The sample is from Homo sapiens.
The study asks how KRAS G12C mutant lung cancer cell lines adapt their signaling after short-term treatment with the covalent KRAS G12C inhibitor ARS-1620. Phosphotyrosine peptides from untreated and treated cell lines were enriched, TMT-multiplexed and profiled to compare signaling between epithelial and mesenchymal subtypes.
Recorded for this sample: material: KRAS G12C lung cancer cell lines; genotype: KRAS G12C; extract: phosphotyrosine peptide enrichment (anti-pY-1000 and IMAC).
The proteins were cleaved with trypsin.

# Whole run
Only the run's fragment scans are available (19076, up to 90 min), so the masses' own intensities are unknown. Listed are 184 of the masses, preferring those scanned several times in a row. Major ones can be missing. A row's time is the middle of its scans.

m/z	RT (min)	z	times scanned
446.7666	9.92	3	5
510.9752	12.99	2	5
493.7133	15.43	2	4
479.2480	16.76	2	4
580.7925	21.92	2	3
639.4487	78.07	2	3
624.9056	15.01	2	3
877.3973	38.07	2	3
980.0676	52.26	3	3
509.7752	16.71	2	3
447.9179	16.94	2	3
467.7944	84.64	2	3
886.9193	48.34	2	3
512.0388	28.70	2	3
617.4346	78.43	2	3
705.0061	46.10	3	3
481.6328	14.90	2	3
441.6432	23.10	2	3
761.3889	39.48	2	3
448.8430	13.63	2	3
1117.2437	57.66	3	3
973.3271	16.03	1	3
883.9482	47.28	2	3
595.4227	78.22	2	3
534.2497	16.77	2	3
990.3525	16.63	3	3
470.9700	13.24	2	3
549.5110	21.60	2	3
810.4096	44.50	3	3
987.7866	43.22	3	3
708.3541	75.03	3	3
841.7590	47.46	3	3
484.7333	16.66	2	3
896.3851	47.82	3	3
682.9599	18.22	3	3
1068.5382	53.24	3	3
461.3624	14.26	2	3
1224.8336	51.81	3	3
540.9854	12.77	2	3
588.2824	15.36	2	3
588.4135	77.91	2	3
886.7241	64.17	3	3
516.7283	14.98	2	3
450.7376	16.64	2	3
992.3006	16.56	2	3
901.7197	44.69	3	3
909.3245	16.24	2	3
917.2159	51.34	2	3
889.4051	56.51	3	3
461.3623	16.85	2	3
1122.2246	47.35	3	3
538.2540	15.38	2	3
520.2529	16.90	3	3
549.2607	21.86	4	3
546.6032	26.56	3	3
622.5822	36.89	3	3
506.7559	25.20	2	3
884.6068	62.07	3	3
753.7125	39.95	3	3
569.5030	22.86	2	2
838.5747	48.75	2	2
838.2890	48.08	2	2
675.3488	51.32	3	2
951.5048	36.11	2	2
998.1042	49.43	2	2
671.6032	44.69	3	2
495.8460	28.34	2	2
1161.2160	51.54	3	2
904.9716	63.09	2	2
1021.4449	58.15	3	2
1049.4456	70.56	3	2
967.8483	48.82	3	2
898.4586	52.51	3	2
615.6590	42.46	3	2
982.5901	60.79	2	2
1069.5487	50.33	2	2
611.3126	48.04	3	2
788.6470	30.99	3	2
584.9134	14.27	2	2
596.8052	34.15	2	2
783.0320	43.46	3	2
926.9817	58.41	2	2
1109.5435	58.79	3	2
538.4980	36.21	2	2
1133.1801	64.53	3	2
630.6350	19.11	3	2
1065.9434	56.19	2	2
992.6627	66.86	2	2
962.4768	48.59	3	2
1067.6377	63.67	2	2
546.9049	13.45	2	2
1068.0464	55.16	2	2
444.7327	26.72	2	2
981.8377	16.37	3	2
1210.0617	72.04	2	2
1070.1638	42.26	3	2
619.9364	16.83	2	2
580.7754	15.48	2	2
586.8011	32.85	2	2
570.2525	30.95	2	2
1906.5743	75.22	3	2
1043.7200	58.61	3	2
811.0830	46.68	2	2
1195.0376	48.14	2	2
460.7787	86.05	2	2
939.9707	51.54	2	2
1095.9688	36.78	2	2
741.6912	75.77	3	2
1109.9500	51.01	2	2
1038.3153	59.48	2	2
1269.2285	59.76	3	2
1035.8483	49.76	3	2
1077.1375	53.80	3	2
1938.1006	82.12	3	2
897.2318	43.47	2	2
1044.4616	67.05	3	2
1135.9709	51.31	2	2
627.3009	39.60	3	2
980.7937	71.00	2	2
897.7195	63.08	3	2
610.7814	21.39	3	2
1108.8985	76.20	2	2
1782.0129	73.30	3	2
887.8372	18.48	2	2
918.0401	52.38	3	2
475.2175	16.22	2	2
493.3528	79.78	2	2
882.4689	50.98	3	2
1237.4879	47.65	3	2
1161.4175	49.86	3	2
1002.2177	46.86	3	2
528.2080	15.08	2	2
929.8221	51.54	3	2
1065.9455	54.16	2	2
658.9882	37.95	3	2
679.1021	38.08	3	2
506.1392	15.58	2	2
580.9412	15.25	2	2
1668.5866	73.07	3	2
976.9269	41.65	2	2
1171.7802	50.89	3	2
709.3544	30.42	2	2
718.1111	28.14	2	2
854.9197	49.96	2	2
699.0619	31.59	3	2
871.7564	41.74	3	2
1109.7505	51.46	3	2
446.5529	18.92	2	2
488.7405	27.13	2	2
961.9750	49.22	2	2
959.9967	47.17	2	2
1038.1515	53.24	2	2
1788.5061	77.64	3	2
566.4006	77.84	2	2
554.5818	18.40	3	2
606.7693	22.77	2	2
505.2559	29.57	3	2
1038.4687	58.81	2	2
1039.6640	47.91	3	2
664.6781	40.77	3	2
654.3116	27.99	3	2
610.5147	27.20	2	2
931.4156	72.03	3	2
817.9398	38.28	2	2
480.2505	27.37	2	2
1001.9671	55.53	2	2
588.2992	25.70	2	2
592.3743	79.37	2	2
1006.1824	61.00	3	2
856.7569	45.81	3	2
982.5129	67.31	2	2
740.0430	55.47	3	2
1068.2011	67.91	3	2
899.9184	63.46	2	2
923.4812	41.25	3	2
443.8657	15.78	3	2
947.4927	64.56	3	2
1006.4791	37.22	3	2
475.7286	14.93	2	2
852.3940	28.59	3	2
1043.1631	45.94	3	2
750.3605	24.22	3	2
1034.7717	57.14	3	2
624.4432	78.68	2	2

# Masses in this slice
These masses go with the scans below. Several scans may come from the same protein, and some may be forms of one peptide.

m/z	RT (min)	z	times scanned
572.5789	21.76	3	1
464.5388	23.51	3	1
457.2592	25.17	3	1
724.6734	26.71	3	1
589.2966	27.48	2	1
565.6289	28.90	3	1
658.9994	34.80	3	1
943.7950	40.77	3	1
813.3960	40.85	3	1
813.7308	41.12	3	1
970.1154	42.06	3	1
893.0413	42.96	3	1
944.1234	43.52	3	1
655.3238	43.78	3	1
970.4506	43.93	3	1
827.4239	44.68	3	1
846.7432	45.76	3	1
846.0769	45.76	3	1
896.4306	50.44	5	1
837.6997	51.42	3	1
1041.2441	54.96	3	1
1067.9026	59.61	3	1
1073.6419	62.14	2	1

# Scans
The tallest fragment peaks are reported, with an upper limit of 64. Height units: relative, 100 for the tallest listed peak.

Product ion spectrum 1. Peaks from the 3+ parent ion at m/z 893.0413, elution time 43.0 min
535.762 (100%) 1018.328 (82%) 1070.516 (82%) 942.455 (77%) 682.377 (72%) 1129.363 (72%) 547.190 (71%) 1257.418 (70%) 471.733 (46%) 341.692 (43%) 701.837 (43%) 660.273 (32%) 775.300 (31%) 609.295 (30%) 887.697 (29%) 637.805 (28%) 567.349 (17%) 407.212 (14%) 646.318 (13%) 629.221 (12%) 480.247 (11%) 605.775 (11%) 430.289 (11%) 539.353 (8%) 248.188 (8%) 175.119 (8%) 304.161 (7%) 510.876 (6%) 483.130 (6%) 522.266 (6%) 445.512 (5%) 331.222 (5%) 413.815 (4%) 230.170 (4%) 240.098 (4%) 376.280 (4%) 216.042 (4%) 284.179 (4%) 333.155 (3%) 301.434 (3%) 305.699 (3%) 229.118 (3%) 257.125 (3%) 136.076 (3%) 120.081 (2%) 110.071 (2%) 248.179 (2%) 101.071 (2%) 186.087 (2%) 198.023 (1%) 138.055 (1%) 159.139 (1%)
Plausible peptides:
- [TMT6plex]-TVHDMEQFGQQQY[Phospho]DIY[Phospho]ER picked at isotope +1 (98%)
Protein: Plakophilin-4 (PKP4, Q99569)
Annotated peaks: 101.071 Q immonium; 110.071 H immonium; 120.081 F immonium; 136.076 Y immonium; 175.119 y1+; 186.087 GQ internal; 216.042 Y(ph) immonium; 229.118 DI internal; 230.170 intact tag; 257.125 QQ internal; 284.179 b3++; 304.161 y2+; 331.222 b1+; 333.155 QFG internal; 341.692 b4++; 407.212 b5++; 430.289 b2+; 471.733 b6++; 535.762 b7++; 539.353 a3+; 547.190 y3+; 567.349 b3+; 609.295 b8++; 629.221 y8-NH3++; 637.805 b9++; 660.273 y4+; 682.377 b4+; 701.837 b10++; 775.300 y5+; 942.455 b6+; 1018.328 y6+; 1070.516 b7+; 1129.363 y7-NH3+; 1257.418 y8-NH3+

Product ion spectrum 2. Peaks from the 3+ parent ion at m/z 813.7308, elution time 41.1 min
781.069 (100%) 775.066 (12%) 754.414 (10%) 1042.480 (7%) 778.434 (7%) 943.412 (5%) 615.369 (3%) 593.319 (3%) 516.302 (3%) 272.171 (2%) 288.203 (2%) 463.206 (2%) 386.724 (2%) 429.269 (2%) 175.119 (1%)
Plausible peptides:
- [TMT6plex]-AQSPSY[Phospho]VISTGVS[Phospho]PSRGSLR picked at isotope +1 (50%)
- [TMT6plex]-AQSPSY[Phospho]VIS[Phospho]TGVSPSRGSLR picked at isotope +1 (15%)
- [TMT6plex]-AQSPSY[Phospho]VIST[Phospho]GVSPSRGSLR picked at isotope +1 (15%)
Too few site-determining ions to place the modification firmly.
Protein: Plakophilin-4 (PKP4, Q99569), if the peptide is right
Annotated peaks (best match): 175.119 y1+; 288.203 y2+; 386.724 y7++; 429.269 b2+; 516.302 b3+; 593.319 y12-H3PO4++; 943.412 b6+; 1042.480 b7+

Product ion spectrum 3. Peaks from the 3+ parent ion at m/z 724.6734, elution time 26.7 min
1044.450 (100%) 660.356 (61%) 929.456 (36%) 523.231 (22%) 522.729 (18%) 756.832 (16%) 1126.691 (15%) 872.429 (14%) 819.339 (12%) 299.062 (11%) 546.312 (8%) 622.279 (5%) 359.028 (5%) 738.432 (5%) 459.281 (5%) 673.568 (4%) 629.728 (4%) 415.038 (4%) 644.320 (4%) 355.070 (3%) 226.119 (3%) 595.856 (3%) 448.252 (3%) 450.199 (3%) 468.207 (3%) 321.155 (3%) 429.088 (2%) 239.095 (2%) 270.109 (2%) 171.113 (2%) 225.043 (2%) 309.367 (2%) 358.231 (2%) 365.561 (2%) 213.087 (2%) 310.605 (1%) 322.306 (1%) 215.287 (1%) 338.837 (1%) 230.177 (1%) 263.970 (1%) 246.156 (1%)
Plausible peptides: not identified

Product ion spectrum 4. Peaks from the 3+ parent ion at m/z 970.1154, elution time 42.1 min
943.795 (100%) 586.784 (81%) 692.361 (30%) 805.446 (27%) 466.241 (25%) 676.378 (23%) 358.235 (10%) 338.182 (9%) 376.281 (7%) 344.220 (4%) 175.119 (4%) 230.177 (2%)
Plausible peptides:
- [TMT6plex]-NNYALNTTATY[Phospho]AEPY[Phospho]RPIQYR (45%)
- [TMT6plex]-NNYALNT[Phospho]TATYAEPY[Phospho]RPIQYR (15%)
- [TMT6plex]-NNYALNTTAT[Phospho]YAEPY[Phospho]RPIQYR (15%)
- [TMT6plex]-NNYALNTT[Phospho]ATYAEPY[Phospho]RPIQYR (15%)
Too few site-determining ions to place the modification firmly.
Protein: Plakophilin-4 (PKP4, Q99569)
Annotated peaks (best match): 175.119 y1+; 338.182 y2+; 466.241 y3+; 586.784 y8++; 676.378 y5+; 692.361 b4+; 805.446 b5+

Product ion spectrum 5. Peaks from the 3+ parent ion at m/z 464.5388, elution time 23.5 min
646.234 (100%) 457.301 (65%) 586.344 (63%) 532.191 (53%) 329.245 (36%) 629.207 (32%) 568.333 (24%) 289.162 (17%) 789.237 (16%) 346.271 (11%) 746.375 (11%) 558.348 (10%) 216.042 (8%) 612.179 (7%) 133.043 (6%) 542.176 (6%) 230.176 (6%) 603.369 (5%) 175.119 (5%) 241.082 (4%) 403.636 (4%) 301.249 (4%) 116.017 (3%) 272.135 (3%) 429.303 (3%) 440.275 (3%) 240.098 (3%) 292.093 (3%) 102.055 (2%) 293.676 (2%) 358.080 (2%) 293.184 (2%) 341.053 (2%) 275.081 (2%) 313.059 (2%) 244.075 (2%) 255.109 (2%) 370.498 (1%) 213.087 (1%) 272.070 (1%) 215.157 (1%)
Plausible peptides:
- [TMT6plex]-VQEC[Carbamidomethyl]NY[Phospho]NR (99%)
Protein: Plakophilin-4 (PKP4, Q99569)
Annotated peaks: 102.055 E immonium; 133.043 C(cam) immonium; 175.119 y1+; 216.042 Y(ph) immonium; 272.135 y2-NH3+; 275.081 C[Carbamidomethyl]N internal; 289.162 y2+; 358.080 NY[Phospho] internal; 403.636 y5++; 429.303 a2+; 440.275 b2-NH3+; 457.301 b2+; 532.191 y3+; 558.348 a3+; 568.333 b3-H2O+; 586.344 b3+; 629.207 y4-NH3+; 646.234 y4+; 746.375 b4+; 789.237 y5-NH3+

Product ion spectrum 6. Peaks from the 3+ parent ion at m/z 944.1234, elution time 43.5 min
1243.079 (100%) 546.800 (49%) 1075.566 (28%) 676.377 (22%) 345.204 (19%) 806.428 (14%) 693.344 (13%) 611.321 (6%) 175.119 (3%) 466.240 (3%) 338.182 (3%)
Plausible peptides:
- [TMT6plex]-N[Deamidated]NY[Phospho]ALNTTATYAEPYRPIQYR picked at isotope +1 (85%)
Protein: Plakophilin-4 (PKP4, Q99569)
Annotated peaks: 175.119 y1+; 338.182 y2+; 466.240 y3+; 546.800 y8++; 611.321 y9++; 676.377 y5+; 1075.566 y8-NH3+; 1243.079 y20++

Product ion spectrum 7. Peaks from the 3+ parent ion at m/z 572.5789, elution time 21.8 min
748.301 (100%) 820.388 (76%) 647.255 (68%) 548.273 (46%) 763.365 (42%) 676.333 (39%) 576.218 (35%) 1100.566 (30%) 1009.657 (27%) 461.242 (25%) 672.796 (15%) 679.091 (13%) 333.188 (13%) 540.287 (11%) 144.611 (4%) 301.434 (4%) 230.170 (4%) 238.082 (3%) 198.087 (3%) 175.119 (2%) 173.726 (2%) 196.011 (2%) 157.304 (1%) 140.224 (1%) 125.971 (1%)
Plausible peptides:
- [TMT6plex]-C[Carbamidomethyl]ASQSGM[Oxidation]TAY[Phospho]GTR picked at isotope +1 (99%)
Protein: Calponin-2 (CNN2, Q99439)
Annotated peaks: 175.119 y1+; 230.170 intact tag; 333.188 y3+; 461.242 b2+; 548.273 b3+; 576.218 y4+; 647.255 y5+; 676.333 b4+; 748.301 y6+; 763.365 b5+; 820.388 b6+

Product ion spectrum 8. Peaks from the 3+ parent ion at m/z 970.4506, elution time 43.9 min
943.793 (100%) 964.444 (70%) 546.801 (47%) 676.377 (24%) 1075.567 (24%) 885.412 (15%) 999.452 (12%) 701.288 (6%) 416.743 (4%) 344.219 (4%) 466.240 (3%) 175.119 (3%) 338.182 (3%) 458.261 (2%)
Plausible peptides:
- [TMT6plex]-NNY[Phospho]ALNTTATY[Phospho]AEPYRPIQYR picked at isotope +1 (50%)
- [TMT6plex]-NNY[Phospho]ALNTT[Phospho]ATYAEPYRPIQYR picked at isotope +1 (20%)
- [TMT6plex]-NNY[Phospho]ALNTTAT[Phospho]YAEPYRPIQYR picked at isotope +1 (15%)
- [TMT6plex]-NNY[Phospho]ALNT[Phospho]TATYAEPYRPIQYR picked at isotope +1 (10%)
Too few site-determining ions to place the modification firmly.
Protein: Plakophilin-4 (PKP4, Q99569)
Annotated peaks (best match): 175.119 y1+; 338.182 y2+; 416.743 y6++; 466.240 y3+; 546.801 y8++; 676.377 y5+; 701.288 b3+; 885.412 b5+; 964.444 precursor-NH3+++; 999.452 b6+; 1075.567 y8-NH3+

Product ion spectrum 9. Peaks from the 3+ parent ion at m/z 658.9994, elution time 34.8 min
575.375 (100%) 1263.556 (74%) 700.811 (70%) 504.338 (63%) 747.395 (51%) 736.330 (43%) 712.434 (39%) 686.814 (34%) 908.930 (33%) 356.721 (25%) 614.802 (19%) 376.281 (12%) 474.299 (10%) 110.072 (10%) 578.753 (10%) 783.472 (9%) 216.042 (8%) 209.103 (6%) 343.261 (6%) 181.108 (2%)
Plausible peptides:
- [TMT6plex]-LMTGDTY[Phospho]TAHAGAK[TMT6plex] (99%)
Protein: Tyrosine-protein kinase ABL1 (ABL1, P00519) (or a close relative)
Annotated peaks: 110.072 H immonium; 181.108 AH-CO internal; 209.103 AH internal; 216.042 Y(ph) immonium; 343.261 b1+; 356.721 y5++; 376.281 y1+; 474.299 b2+; 504.338 y3+; 575.375 y4+; 614.802 y9++; 700.811 b10++; 712.434 y5+; 736.330 b11++; 747.395 b5+; 783.472 y6+; 1263.556 b9+

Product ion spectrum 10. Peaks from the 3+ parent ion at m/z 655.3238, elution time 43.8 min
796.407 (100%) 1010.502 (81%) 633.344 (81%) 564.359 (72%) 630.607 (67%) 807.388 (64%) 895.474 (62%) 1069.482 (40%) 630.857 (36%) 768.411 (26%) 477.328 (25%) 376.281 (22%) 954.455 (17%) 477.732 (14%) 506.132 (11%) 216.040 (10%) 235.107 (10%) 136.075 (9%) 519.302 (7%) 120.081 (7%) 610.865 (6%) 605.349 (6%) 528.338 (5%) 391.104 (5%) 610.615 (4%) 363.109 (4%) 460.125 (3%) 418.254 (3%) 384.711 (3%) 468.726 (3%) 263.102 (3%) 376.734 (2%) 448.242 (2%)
Plausible peptides:
- [TMT6plex]-STTNYVDFY[Phospho]STK[TMT6plex] (99%)
Protein: Plakophilin-4 (PKP4, Q99569)
Annotated peaks: 120.081 F immonium; 136.075 Y immonium; 235.107 DF-CO internal; 263.102 DF internal; 363.109 FY[Phospho]-CO internal; 376.281 y1+; 391.104 FY[Phospho] internal; 418.254 b2+; 468.726 y5-H2O++; 477.328 y2+; 477.732 y5++; 506.132 DFY[Phospho] internal; 519.302 b3+; 564.359 y3+; 605.349 a4+; 633.344 b4+; 768.411 a5+; 796.407 b5+; 807.388 y4+; 895.474 b6+; 954.455 y5+; 1010.502 b7+; 1069.482 y6+

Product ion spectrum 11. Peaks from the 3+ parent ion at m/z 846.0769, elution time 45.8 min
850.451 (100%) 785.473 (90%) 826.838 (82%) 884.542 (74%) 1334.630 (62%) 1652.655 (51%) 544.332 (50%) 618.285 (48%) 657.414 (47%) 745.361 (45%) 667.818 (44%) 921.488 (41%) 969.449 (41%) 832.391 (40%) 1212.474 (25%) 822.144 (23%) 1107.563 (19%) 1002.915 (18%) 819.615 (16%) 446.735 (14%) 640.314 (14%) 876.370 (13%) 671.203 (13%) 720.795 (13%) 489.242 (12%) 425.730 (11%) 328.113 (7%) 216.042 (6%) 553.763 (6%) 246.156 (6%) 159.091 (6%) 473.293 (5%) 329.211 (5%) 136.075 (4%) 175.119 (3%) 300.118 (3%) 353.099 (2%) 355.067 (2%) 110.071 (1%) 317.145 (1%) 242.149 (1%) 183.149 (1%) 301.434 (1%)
Plausible peptides:
- [TMT6plex]-ATAAIQVPDDIY[Phospho]HSPSWEAR (99%)
Protein: Protein INSYN2B (INSYN2B, A6NMK8)
Annotated peaks: 110.071 H immonium; 136.075 Y immonium; 159.091 W immonium; 175.119 y1+; 216.042 Y(ph) immonium; 242.149 IQ internal; 246.156 y2+; 328.113 PDD internal; 473.293 b3+; 544.332 b4+; 657.414 b5+; 720.795 y11++; 745.361 y6+; 785.473 b6+; 826.838 y13++; 832.391 y7+; 876.370 y14++; 884.542 b7+; 969.449 y8+; 1212.474 y9+; 1652.655 y13+

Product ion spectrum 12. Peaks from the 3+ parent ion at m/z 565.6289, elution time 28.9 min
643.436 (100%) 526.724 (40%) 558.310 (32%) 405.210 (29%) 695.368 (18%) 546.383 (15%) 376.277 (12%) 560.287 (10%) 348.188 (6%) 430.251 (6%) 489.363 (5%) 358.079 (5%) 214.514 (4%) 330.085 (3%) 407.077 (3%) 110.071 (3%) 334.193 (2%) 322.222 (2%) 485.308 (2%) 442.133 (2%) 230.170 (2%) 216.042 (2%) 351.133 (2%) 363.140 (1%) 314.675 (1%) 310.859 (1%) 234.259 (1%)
Plausible peptides:
- [TMT6plex]-AEQHNY[Phospho]PGIK[TMT6plex] (99%)
Protein: Cytoskeleton-associated protein 2-like (CKAP2L, Q8IYA6)
Annotated peaks: 110.071 H immonium; 216.042 Y(ph) immonium; 230.170 intact tag; 322.222 y4++; 330.085 NY[Phospho]-CO internal; 348.188 b4++; 358.079 NY[Phospho] internal; 376.277 y1+; 405.210 b5++; 430.251 b2+; 489.363 y2+; 526.724 b6++; 546.383 y3+; 558.310 b3+; 643.436 y4+; 695.368 b4+

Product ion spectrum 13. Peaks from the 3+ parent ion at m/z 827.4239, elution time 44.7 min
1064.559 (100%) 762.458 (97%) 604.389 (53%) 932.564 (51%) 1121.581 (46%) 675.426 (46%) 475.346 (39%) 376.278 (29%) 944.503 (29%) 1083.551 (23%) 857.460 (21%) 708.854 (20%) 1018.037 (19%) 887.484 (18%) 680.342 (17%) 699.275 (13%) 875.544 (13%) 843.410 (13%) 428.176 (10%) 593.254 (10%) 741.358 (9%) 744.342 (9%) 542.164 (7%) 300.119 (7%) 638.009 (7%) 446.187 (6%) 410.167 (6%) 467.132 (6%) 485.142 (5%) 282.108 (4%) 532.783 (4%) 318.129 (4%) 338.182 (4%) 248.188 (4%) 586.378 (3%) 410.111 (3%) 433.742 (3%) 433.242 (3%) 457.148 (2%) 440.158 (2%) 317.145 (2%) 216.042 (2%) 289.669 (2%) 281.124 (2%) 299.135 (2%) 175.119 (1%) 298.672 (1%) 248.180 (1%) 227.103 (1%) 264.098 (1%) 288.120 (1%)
Plausible peptides:
- [Acetyl]-SSTQFNK[TMT6plex]GPSY[Phospho]GLSAEVK[TMT6plex] (95%)
Protein: Calponin-2 (CNN2, Q99439)
Annotated peaks: 216.042 Y(ph) immonium; 288.120 SAE internal; 299.135 STQ-H2O internal; 300.119 b3-H2O+; 317.145 STQ internal; 318.129 b3+; 376.278 y1+; 428.176 b4-H2O+; 446.187 b4+; 475.346 y2+; 485.142 GPSY[Phospho] internal; 532.783 b7++; 586.378 y3-H2O+; 593.254 b5+; 604.389 y3+; 675.426 y4+; 680.342 y10++; 708.854 y11++; 762.458 y5+; 875.544 y6+; 887.484 y12++; 932.564 y7+; 944.503 y13++; 1018.037 y14++; 1064.559 b7+; 1121.581 b8+

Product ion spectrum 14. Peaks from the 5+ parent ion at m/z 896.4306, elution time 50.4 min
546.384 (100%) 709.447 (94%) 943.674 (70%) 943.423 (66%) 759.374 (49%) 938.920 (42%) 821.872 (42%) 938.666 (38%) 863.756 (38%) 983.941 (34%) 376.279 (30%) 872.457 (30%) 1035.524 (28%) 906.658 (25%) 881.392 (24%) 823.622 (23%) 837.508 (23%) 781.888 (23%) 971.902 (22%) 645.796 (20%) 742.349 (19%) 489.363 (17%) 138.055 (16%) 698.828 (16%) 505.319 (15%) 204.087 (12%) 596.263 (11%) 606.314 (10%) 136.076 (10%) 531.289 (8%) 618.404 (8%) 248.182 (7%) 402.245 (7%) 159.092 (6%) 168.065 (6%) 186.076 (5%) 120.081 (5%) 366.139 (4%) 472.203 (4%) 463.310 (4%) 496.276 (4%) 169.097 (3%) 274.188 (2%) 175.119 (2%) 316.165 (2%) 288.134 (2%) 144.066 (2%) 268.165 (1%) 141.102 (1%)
Plausible peptides:
- [TMT6plex]-LY[Phospho]LQSPHSYEDPYFDDRVHFPASTDYSTQYGLK[TMT6plex] (50%)
Protein: Plakophilin-4 (PKP4, Q99569), if the peptide is right
Annotated peaks: 120.081 F immonium; 136.076 Y immonium; 316.165 FPA internal; 376.279 y1+; 472.203 PASTD internal; 489.363 y2+; 546.384 y3+; 709.447 y4+; 821.872 b11++; 837.508 y5+; 943.423 b13-NH3++

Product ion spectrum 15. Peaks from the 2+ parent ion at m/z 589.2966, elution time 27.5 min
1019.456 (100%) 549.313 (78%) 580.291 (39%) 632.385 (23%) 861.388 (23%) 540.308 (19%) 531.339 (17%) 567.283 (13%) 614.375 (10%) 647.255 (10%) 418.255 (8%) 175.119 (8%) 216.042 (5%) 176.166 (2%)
Plausible peptides:
- [TMT6plex]-STLTY[Phospho]QR (99%)
Protein: Plakophilin-4 (PKP4, Q99569)
Annotated peaks: 175.119 y1+; 216.042 Y(ph) immonium; 418.255 b2+; 531.339 b3+; 540.308 precursor-H3PO4++; 580.291 precursor-H2O++; 614.375 b4-H2O+; 632.385 b4+; 647.255 y4+; 861.388 y6+

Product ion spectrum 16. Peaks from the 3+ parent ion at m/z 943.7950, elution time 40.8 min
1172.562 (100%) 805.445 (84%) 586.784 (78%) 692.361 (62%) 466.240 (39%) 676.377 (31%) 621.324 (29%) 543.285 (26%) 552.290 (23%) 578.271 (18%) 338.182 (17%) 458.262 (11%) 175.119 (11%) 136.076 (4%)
Plausible peptides:
- [TMT6plex]-NNYALNTTATYAEPY[Phospho]RPIQYR picked at isotope +1 (85%)
Protein: Plakophilin-4 (PKP4, Q99569)
Annotated peaks: 136.076 Y immonium; 175.119 y1+; 338.182 y2+; 458.262 b2+; 466.240 y3+; 578.271 y8-NH3++; 586.784 y8++; 621.324 b3+; 676.377 y5+; 692.361 b4+; 805.445 b5+; 1172.562 y8+

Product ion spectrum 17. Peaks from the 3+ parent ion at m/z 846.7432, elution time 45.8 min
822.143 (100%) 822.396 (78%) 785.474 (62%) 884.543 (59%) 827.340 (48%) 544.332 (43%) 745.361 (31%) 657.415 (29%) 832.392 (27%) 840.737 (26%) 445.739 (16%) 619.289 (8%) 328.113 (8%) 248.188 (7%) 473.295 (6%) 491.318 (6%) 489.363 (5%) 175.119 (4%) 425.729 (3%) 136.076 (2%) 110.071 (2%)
Plausible peptides:
- [TMT6plex]-ATAAIQVPDDIY[Phospho]HSPSWEAR picked at isotope +2 (85%)
Protein: Protein INSYN2B (INSYN2B, A6NMK8)
Annotated peaks: 110.071 H immonium; 136.076 Y immonium; 175.119 y1+; 328.113 PDD internal; 473.295 b3+; 544.332 b4+; 657.415 b5+; 745.361 y6+; 785.474 b6+; 832.392 y7+; 884.543 b7+

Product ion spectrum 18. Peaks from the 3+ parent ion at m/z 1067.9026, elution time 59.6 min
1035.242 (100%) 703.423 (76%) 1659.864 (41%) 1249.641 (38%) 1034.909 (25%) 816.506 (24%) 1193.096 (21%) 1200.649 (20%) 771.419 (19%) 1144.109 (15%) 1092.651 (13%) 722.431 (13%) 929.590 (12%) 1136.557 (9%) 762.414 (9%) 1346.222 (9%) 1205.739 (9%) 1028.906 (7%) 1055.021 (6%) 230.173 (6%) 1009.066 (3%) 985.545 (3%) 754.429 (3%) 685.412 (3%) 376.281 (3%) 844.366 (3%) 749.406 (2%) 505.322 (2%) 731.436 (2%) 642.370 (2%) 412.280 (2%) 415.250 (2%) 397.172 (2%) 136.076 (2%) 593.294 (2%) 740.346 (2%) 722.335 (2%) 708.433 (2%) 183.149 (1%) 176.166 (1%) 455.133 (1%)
Plausible peptides:
- [TMT6plex]-S[Phospho]LTETELTK[TMT6plex]PNY[Phospho]LYLLPTEK[TMT6plex] picked at isotope +1 (99%)
Protein: Oncostatin-M-specific receptor subunit beta (OSMR, Q99650)
Annotated peaks: 136.076 Y immonium; 230.173 intact tag; 376.281 y1+; 397.172 b1+; 412.280 b2-H3PO4+; 455.133 PNY[Phospho] internal; 505.322 y2+; 593.294 b3-H2O+; 642.370 b4-H3PO4+; 685.412 y4-H2O+; 703.423 y4+; 722.335 b4-H2O+; 722.431 b9-H3PO4++; 740.346 b4+; 762.414 b9-H2O++; 771.419 b9++; 816.506 y5+; 844.366 PNY[Phospho]LYL internal; 929.590 y6+; 985.545 b7-H3PO4+; 1009.066 y12++; 1034.909 precursor-H3PO4+++; 1035.242 precursor-H3PO4+++ isotope; 1055.021 b13++; 1092.651 y7+; 1136.557 b14++; 1144.109 b15-H3PO4++; 1193.096 b15++; 1200.649 b16-H3PO4++; 1205.739 y8+; 1249.641 b16++; 1346.222 y18++; 1659.864 y11+

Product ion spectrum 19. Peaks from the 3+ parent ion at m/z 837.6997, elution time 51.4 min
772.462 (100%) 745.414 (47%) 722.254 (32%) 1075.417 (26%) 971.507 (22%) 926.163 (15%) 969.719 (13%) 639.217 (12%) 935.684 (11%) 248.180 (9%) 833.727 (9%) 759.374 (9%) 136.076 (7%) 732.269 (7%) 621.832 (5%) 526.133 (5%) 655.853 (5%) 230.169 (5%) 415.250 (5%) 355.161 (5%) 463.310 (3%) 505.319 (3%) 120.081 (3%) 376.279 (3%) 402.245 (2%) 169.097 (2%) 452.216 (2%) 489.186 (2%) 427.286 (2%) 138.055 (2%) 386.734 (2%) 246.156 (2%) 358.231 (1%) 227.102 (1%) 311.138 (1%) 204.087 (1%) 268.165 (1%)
Plausible peptides:
- [TMT6plex]-LVGMDPEQAS[Phospho]VTNQNEY[Phospho]AR (85%)
Protein: Palmitoyltransferase ZDHHC20 (ZDHHC20, Q5W0Z9)
Annotated peaks: 136.076 Y immonium; 230.169 intact tag; 246.156 y2+; 355.161 PEQ internal; 489.186 y3+; 732.269 y5+; 745.414 b5+; 971.507 b7+; 1075.417 y8+

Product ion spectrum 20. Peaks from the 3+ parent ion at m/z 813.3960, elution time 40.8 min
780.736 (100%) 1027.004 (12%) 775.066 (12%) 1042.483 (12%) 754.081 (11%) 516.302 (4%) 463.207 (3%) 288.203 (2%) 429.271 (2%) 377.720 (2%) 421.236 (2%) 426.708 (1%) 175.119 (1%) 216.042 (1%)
Plausible peptides:
- [TMT6plex]-AQSPSY[Phospho]VISTGVSPS[Phospho]RGSLR (40%)
- [TMT6plex]-AQSPSY[Phospho]VISTGVSPSRGS[Phospho]LR (30%)
- [TMT6plex]-AQSPSY[Phospho]VISTGVS[Phospho]PSRGSLR (5%)
Too few site-determining ions to place the modification firmly.
Protein: Plakophilin-4 (PKP4, Q99569), if the peptide is right
Annotated peaks (best match): 175.119 y1+; 216.042 Y(ph) immonium; 288.203 y2+; 377.720 y7-H3PO4++; 421.236 y8-H3PO4++; 426.708 y7++; 429.271 b2+; 516.302 b3+; 780.736 precursor-H3PO4+++; 1027.004 b18-H3PO4++; 1042.483 b7+

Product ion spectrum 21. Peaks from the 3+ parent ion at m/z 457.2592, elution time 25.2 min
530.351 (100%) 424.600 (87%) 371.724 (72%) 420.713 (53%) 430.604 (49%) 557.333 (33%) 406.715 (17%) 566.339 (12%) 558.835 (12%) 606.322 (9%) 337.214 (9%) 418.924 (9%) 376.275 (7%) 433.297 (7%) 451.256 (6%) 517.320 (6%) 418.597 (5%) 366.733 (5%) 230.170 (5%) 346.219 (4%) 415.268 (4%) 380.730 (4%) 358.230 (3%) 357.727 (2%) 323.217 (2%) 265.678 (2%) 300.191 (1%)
Plausible peptides:
- [TMT6plex]-SISRS[Phospho]PGK[TMT6plex] (95%)
Annotated peaks: 230.170 intact tag; 265.678 y3++; 300.191 y4-H3PO4++; 337.214 b4++; 371.724 b5-H3PO4++; 376.275 y1+; 420.713 b5++; 424.600 precursor-H3PO4+++; 433.297 y2+; 451.256 precursor-H2O+++; 517.320 b3+; 530.351 y3+

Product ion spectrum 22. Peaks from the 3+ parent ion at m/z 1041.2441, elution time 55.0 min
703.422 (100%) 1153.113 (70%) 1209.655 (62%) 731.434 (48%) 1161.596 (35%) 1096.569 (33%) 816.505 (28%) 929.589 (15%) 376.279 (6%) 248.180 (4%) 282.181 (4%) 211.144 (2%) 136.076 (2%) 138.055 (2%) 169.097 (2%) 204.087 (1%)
Plausible peptides:
- [TMT6plex]-SLTETELTK[TMT6plex]PNY[Phospho]LYLLPTEK[TMT6plex] picked at isotope +1 (55%)
- [TMT6plex]-SLTETELTK[TMT6plex]PNYLY[Phospho]LLPTEK[TMT6plex] picked at isotope +1 (30%)
Too few site-determining ions to place the modification firmly.
Protein: Oncostatin-M-specific receptor subunit beta (OSMR, Q99650)
Annotated peaks (best match): 136.076 Y immonium; 211.144 LP internal; 376.279 y1+; 703.422 y4+; 731.434 b9++; 816.505 y5+; 929.589 y6+; 1096.569 b14++; 1153.113 b15++; 1209.655 b16++

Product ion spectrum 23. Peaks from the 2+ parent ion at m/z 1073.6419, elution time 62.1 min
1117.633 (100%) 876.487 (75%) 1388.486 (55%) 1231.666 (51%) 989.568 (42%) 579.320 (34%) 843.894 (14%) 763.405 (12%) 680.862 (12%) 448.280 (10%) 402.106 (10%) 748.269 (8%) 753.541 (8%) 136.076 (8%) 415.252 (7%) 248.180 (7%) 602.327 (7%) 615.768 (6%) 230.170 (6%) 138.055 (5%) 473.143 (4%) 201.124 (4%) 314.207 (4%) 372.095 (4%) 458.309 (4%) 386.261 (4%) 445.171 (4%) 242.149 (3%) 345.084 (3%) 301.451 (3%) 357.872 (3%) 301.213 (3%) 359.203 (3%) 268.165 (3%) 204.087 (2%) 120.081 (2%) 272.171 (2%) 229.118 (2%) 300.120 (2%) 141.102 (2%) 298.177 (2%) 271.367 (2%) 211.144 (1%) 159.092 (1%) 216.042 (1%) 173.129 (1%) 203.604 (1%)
Plausible peptides: unknown

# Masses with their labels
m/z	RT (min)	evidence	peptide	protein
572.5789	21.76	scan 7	[TMT6plex]-C[Carbamidomethyl]ASQSGM[Oxidation]TAY[Phospho]GTR picked at isotope +1	CNN2
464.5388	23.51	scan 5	[TMT6plex]-VQEC[Carbamidomethyl]NY[Phospho]NR	PKP4
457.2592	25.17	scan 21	[TMT6plex]-SISRS[Phospho]PGK[TMT6plex]	-
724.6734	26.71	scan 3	unassigned	-
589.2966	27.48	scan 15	[TMT6plex]-STLTY[Phospho]QR	PKP4
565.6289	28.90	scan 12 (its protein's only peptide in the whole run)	[TMT6plex]-AEQHNY[Phospho]PGIK[TMT6plex]	CKAP2L (rests on one peptide)
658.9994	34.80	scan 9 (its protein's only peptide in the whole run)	[TMT6plex]-LMTGDTY[Phospho]TAHAGAK[TMT6plex]	ABL1 (or a close relative) (rests on one peptide)
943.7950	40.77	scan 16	[TMT6plex]-NNYALNTTATYAEPY[Phospho]RPIQYR picked at isotope +1	PKP4
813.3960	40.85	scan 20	[TMT6plex]-AQSPSY[Phospho]VISTGVSPS[Phospho]RGSLR (only a guess)	PKP4, if the peptide is right
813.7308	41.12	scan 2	[TMT6plex]-AQSPSY[Phospho]VISTGVS[Phospho]PSRGSLR picked at isotope +1 (uncertain)	PKP4, if the peptide is right
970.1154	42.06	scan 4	[TMT6plex]-NNYALNTTATY[Phospho]AEPY[Phospho]RPIQYR (site uncertain)	PKP4
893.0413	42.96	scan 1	[TMT6plex]-TVHDMEQFGQQQY[Phospho]DIY[Phospho]ER picked at isotope +1	PKP4
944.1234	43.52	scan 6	[TMT6plex]-N[Deamidated]NY[Phospho]ALNTTATYAEPYRPIQYR picked at isotope +1	PKP4
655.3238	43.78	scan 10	[TMT6plex]-STTNYVDFY[Phospho]STK[TMT6plex]	PKP4
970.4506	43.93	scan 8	[TMT6plex]-NNY[Phospho]ALNTTATY[Phospho]AEPYRPIQYR picked at isotope +1 (site uncertain)	PKP4
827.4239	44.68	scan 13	[Acetyl]-SSTQFNK[TMT6plex]GPSY[Phospho]GLSAEVK[TMT6plex]	CNN2
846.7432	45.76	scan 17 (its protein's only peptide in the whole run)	[TMT6plex]-ATAAIQVPDDIY[Phospho]HSPSWEAR picked at isotope +2	INSYN2B (rests on one peptide)
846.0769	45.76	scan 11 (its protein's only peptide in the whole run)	[TMT6plex]-ATAAIQVPDDIY[Phospho]HSPSWEAR	INSYN2B (rests on one peptide)
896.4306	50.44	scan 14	[TMT6plex]-LY[Phospho]LQSPHSYEDPYFDDRVHFPASTDYSTQYGLK[TMT6plex] (only a guess)	PKP4, if the peptide is right
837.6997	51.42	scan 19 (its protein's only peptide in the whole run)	[TMT6plex]-LVGMDPEQAS[Phospho]VTNQNEY[Phospho]AR	ZDHHC20 (rests on one peptide)
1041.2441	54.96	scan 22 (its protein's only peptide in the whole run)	[TMT6plex]-SLTETELTK[TMT6plex]PNY[Phospho]LYLLPTEK[TMT6plex] picked at isotope +1 (site uncertain)	OSMR (rests on one peptide)
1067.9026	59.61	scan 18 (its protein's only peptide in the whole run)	[TMT6plex]-S[Phospho]LTETELTK[TMT6plex]PNY[Phospho]LYLLPTEK[TMT6plex] picked at isotope +1	OSMR (rests on one peptide)
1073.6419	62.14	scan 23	unassigned	-

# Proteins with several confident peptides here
- Scans 1, 4, 5, 6, 8, 10, 15 and 16: 5 peptides of Plakophilin-4 (PKP4, Q99569). These scans cover residues 357-374, 461-496 and 1164-1175 of its 1192 residues. Scans 2, 14 and 20 may belong here too.
- Scans 7 and 13: 2 peptides of Calponin-2 (CNN2, Q99439). These scans cover residues 2-19 and 175-187 of its 309 residues.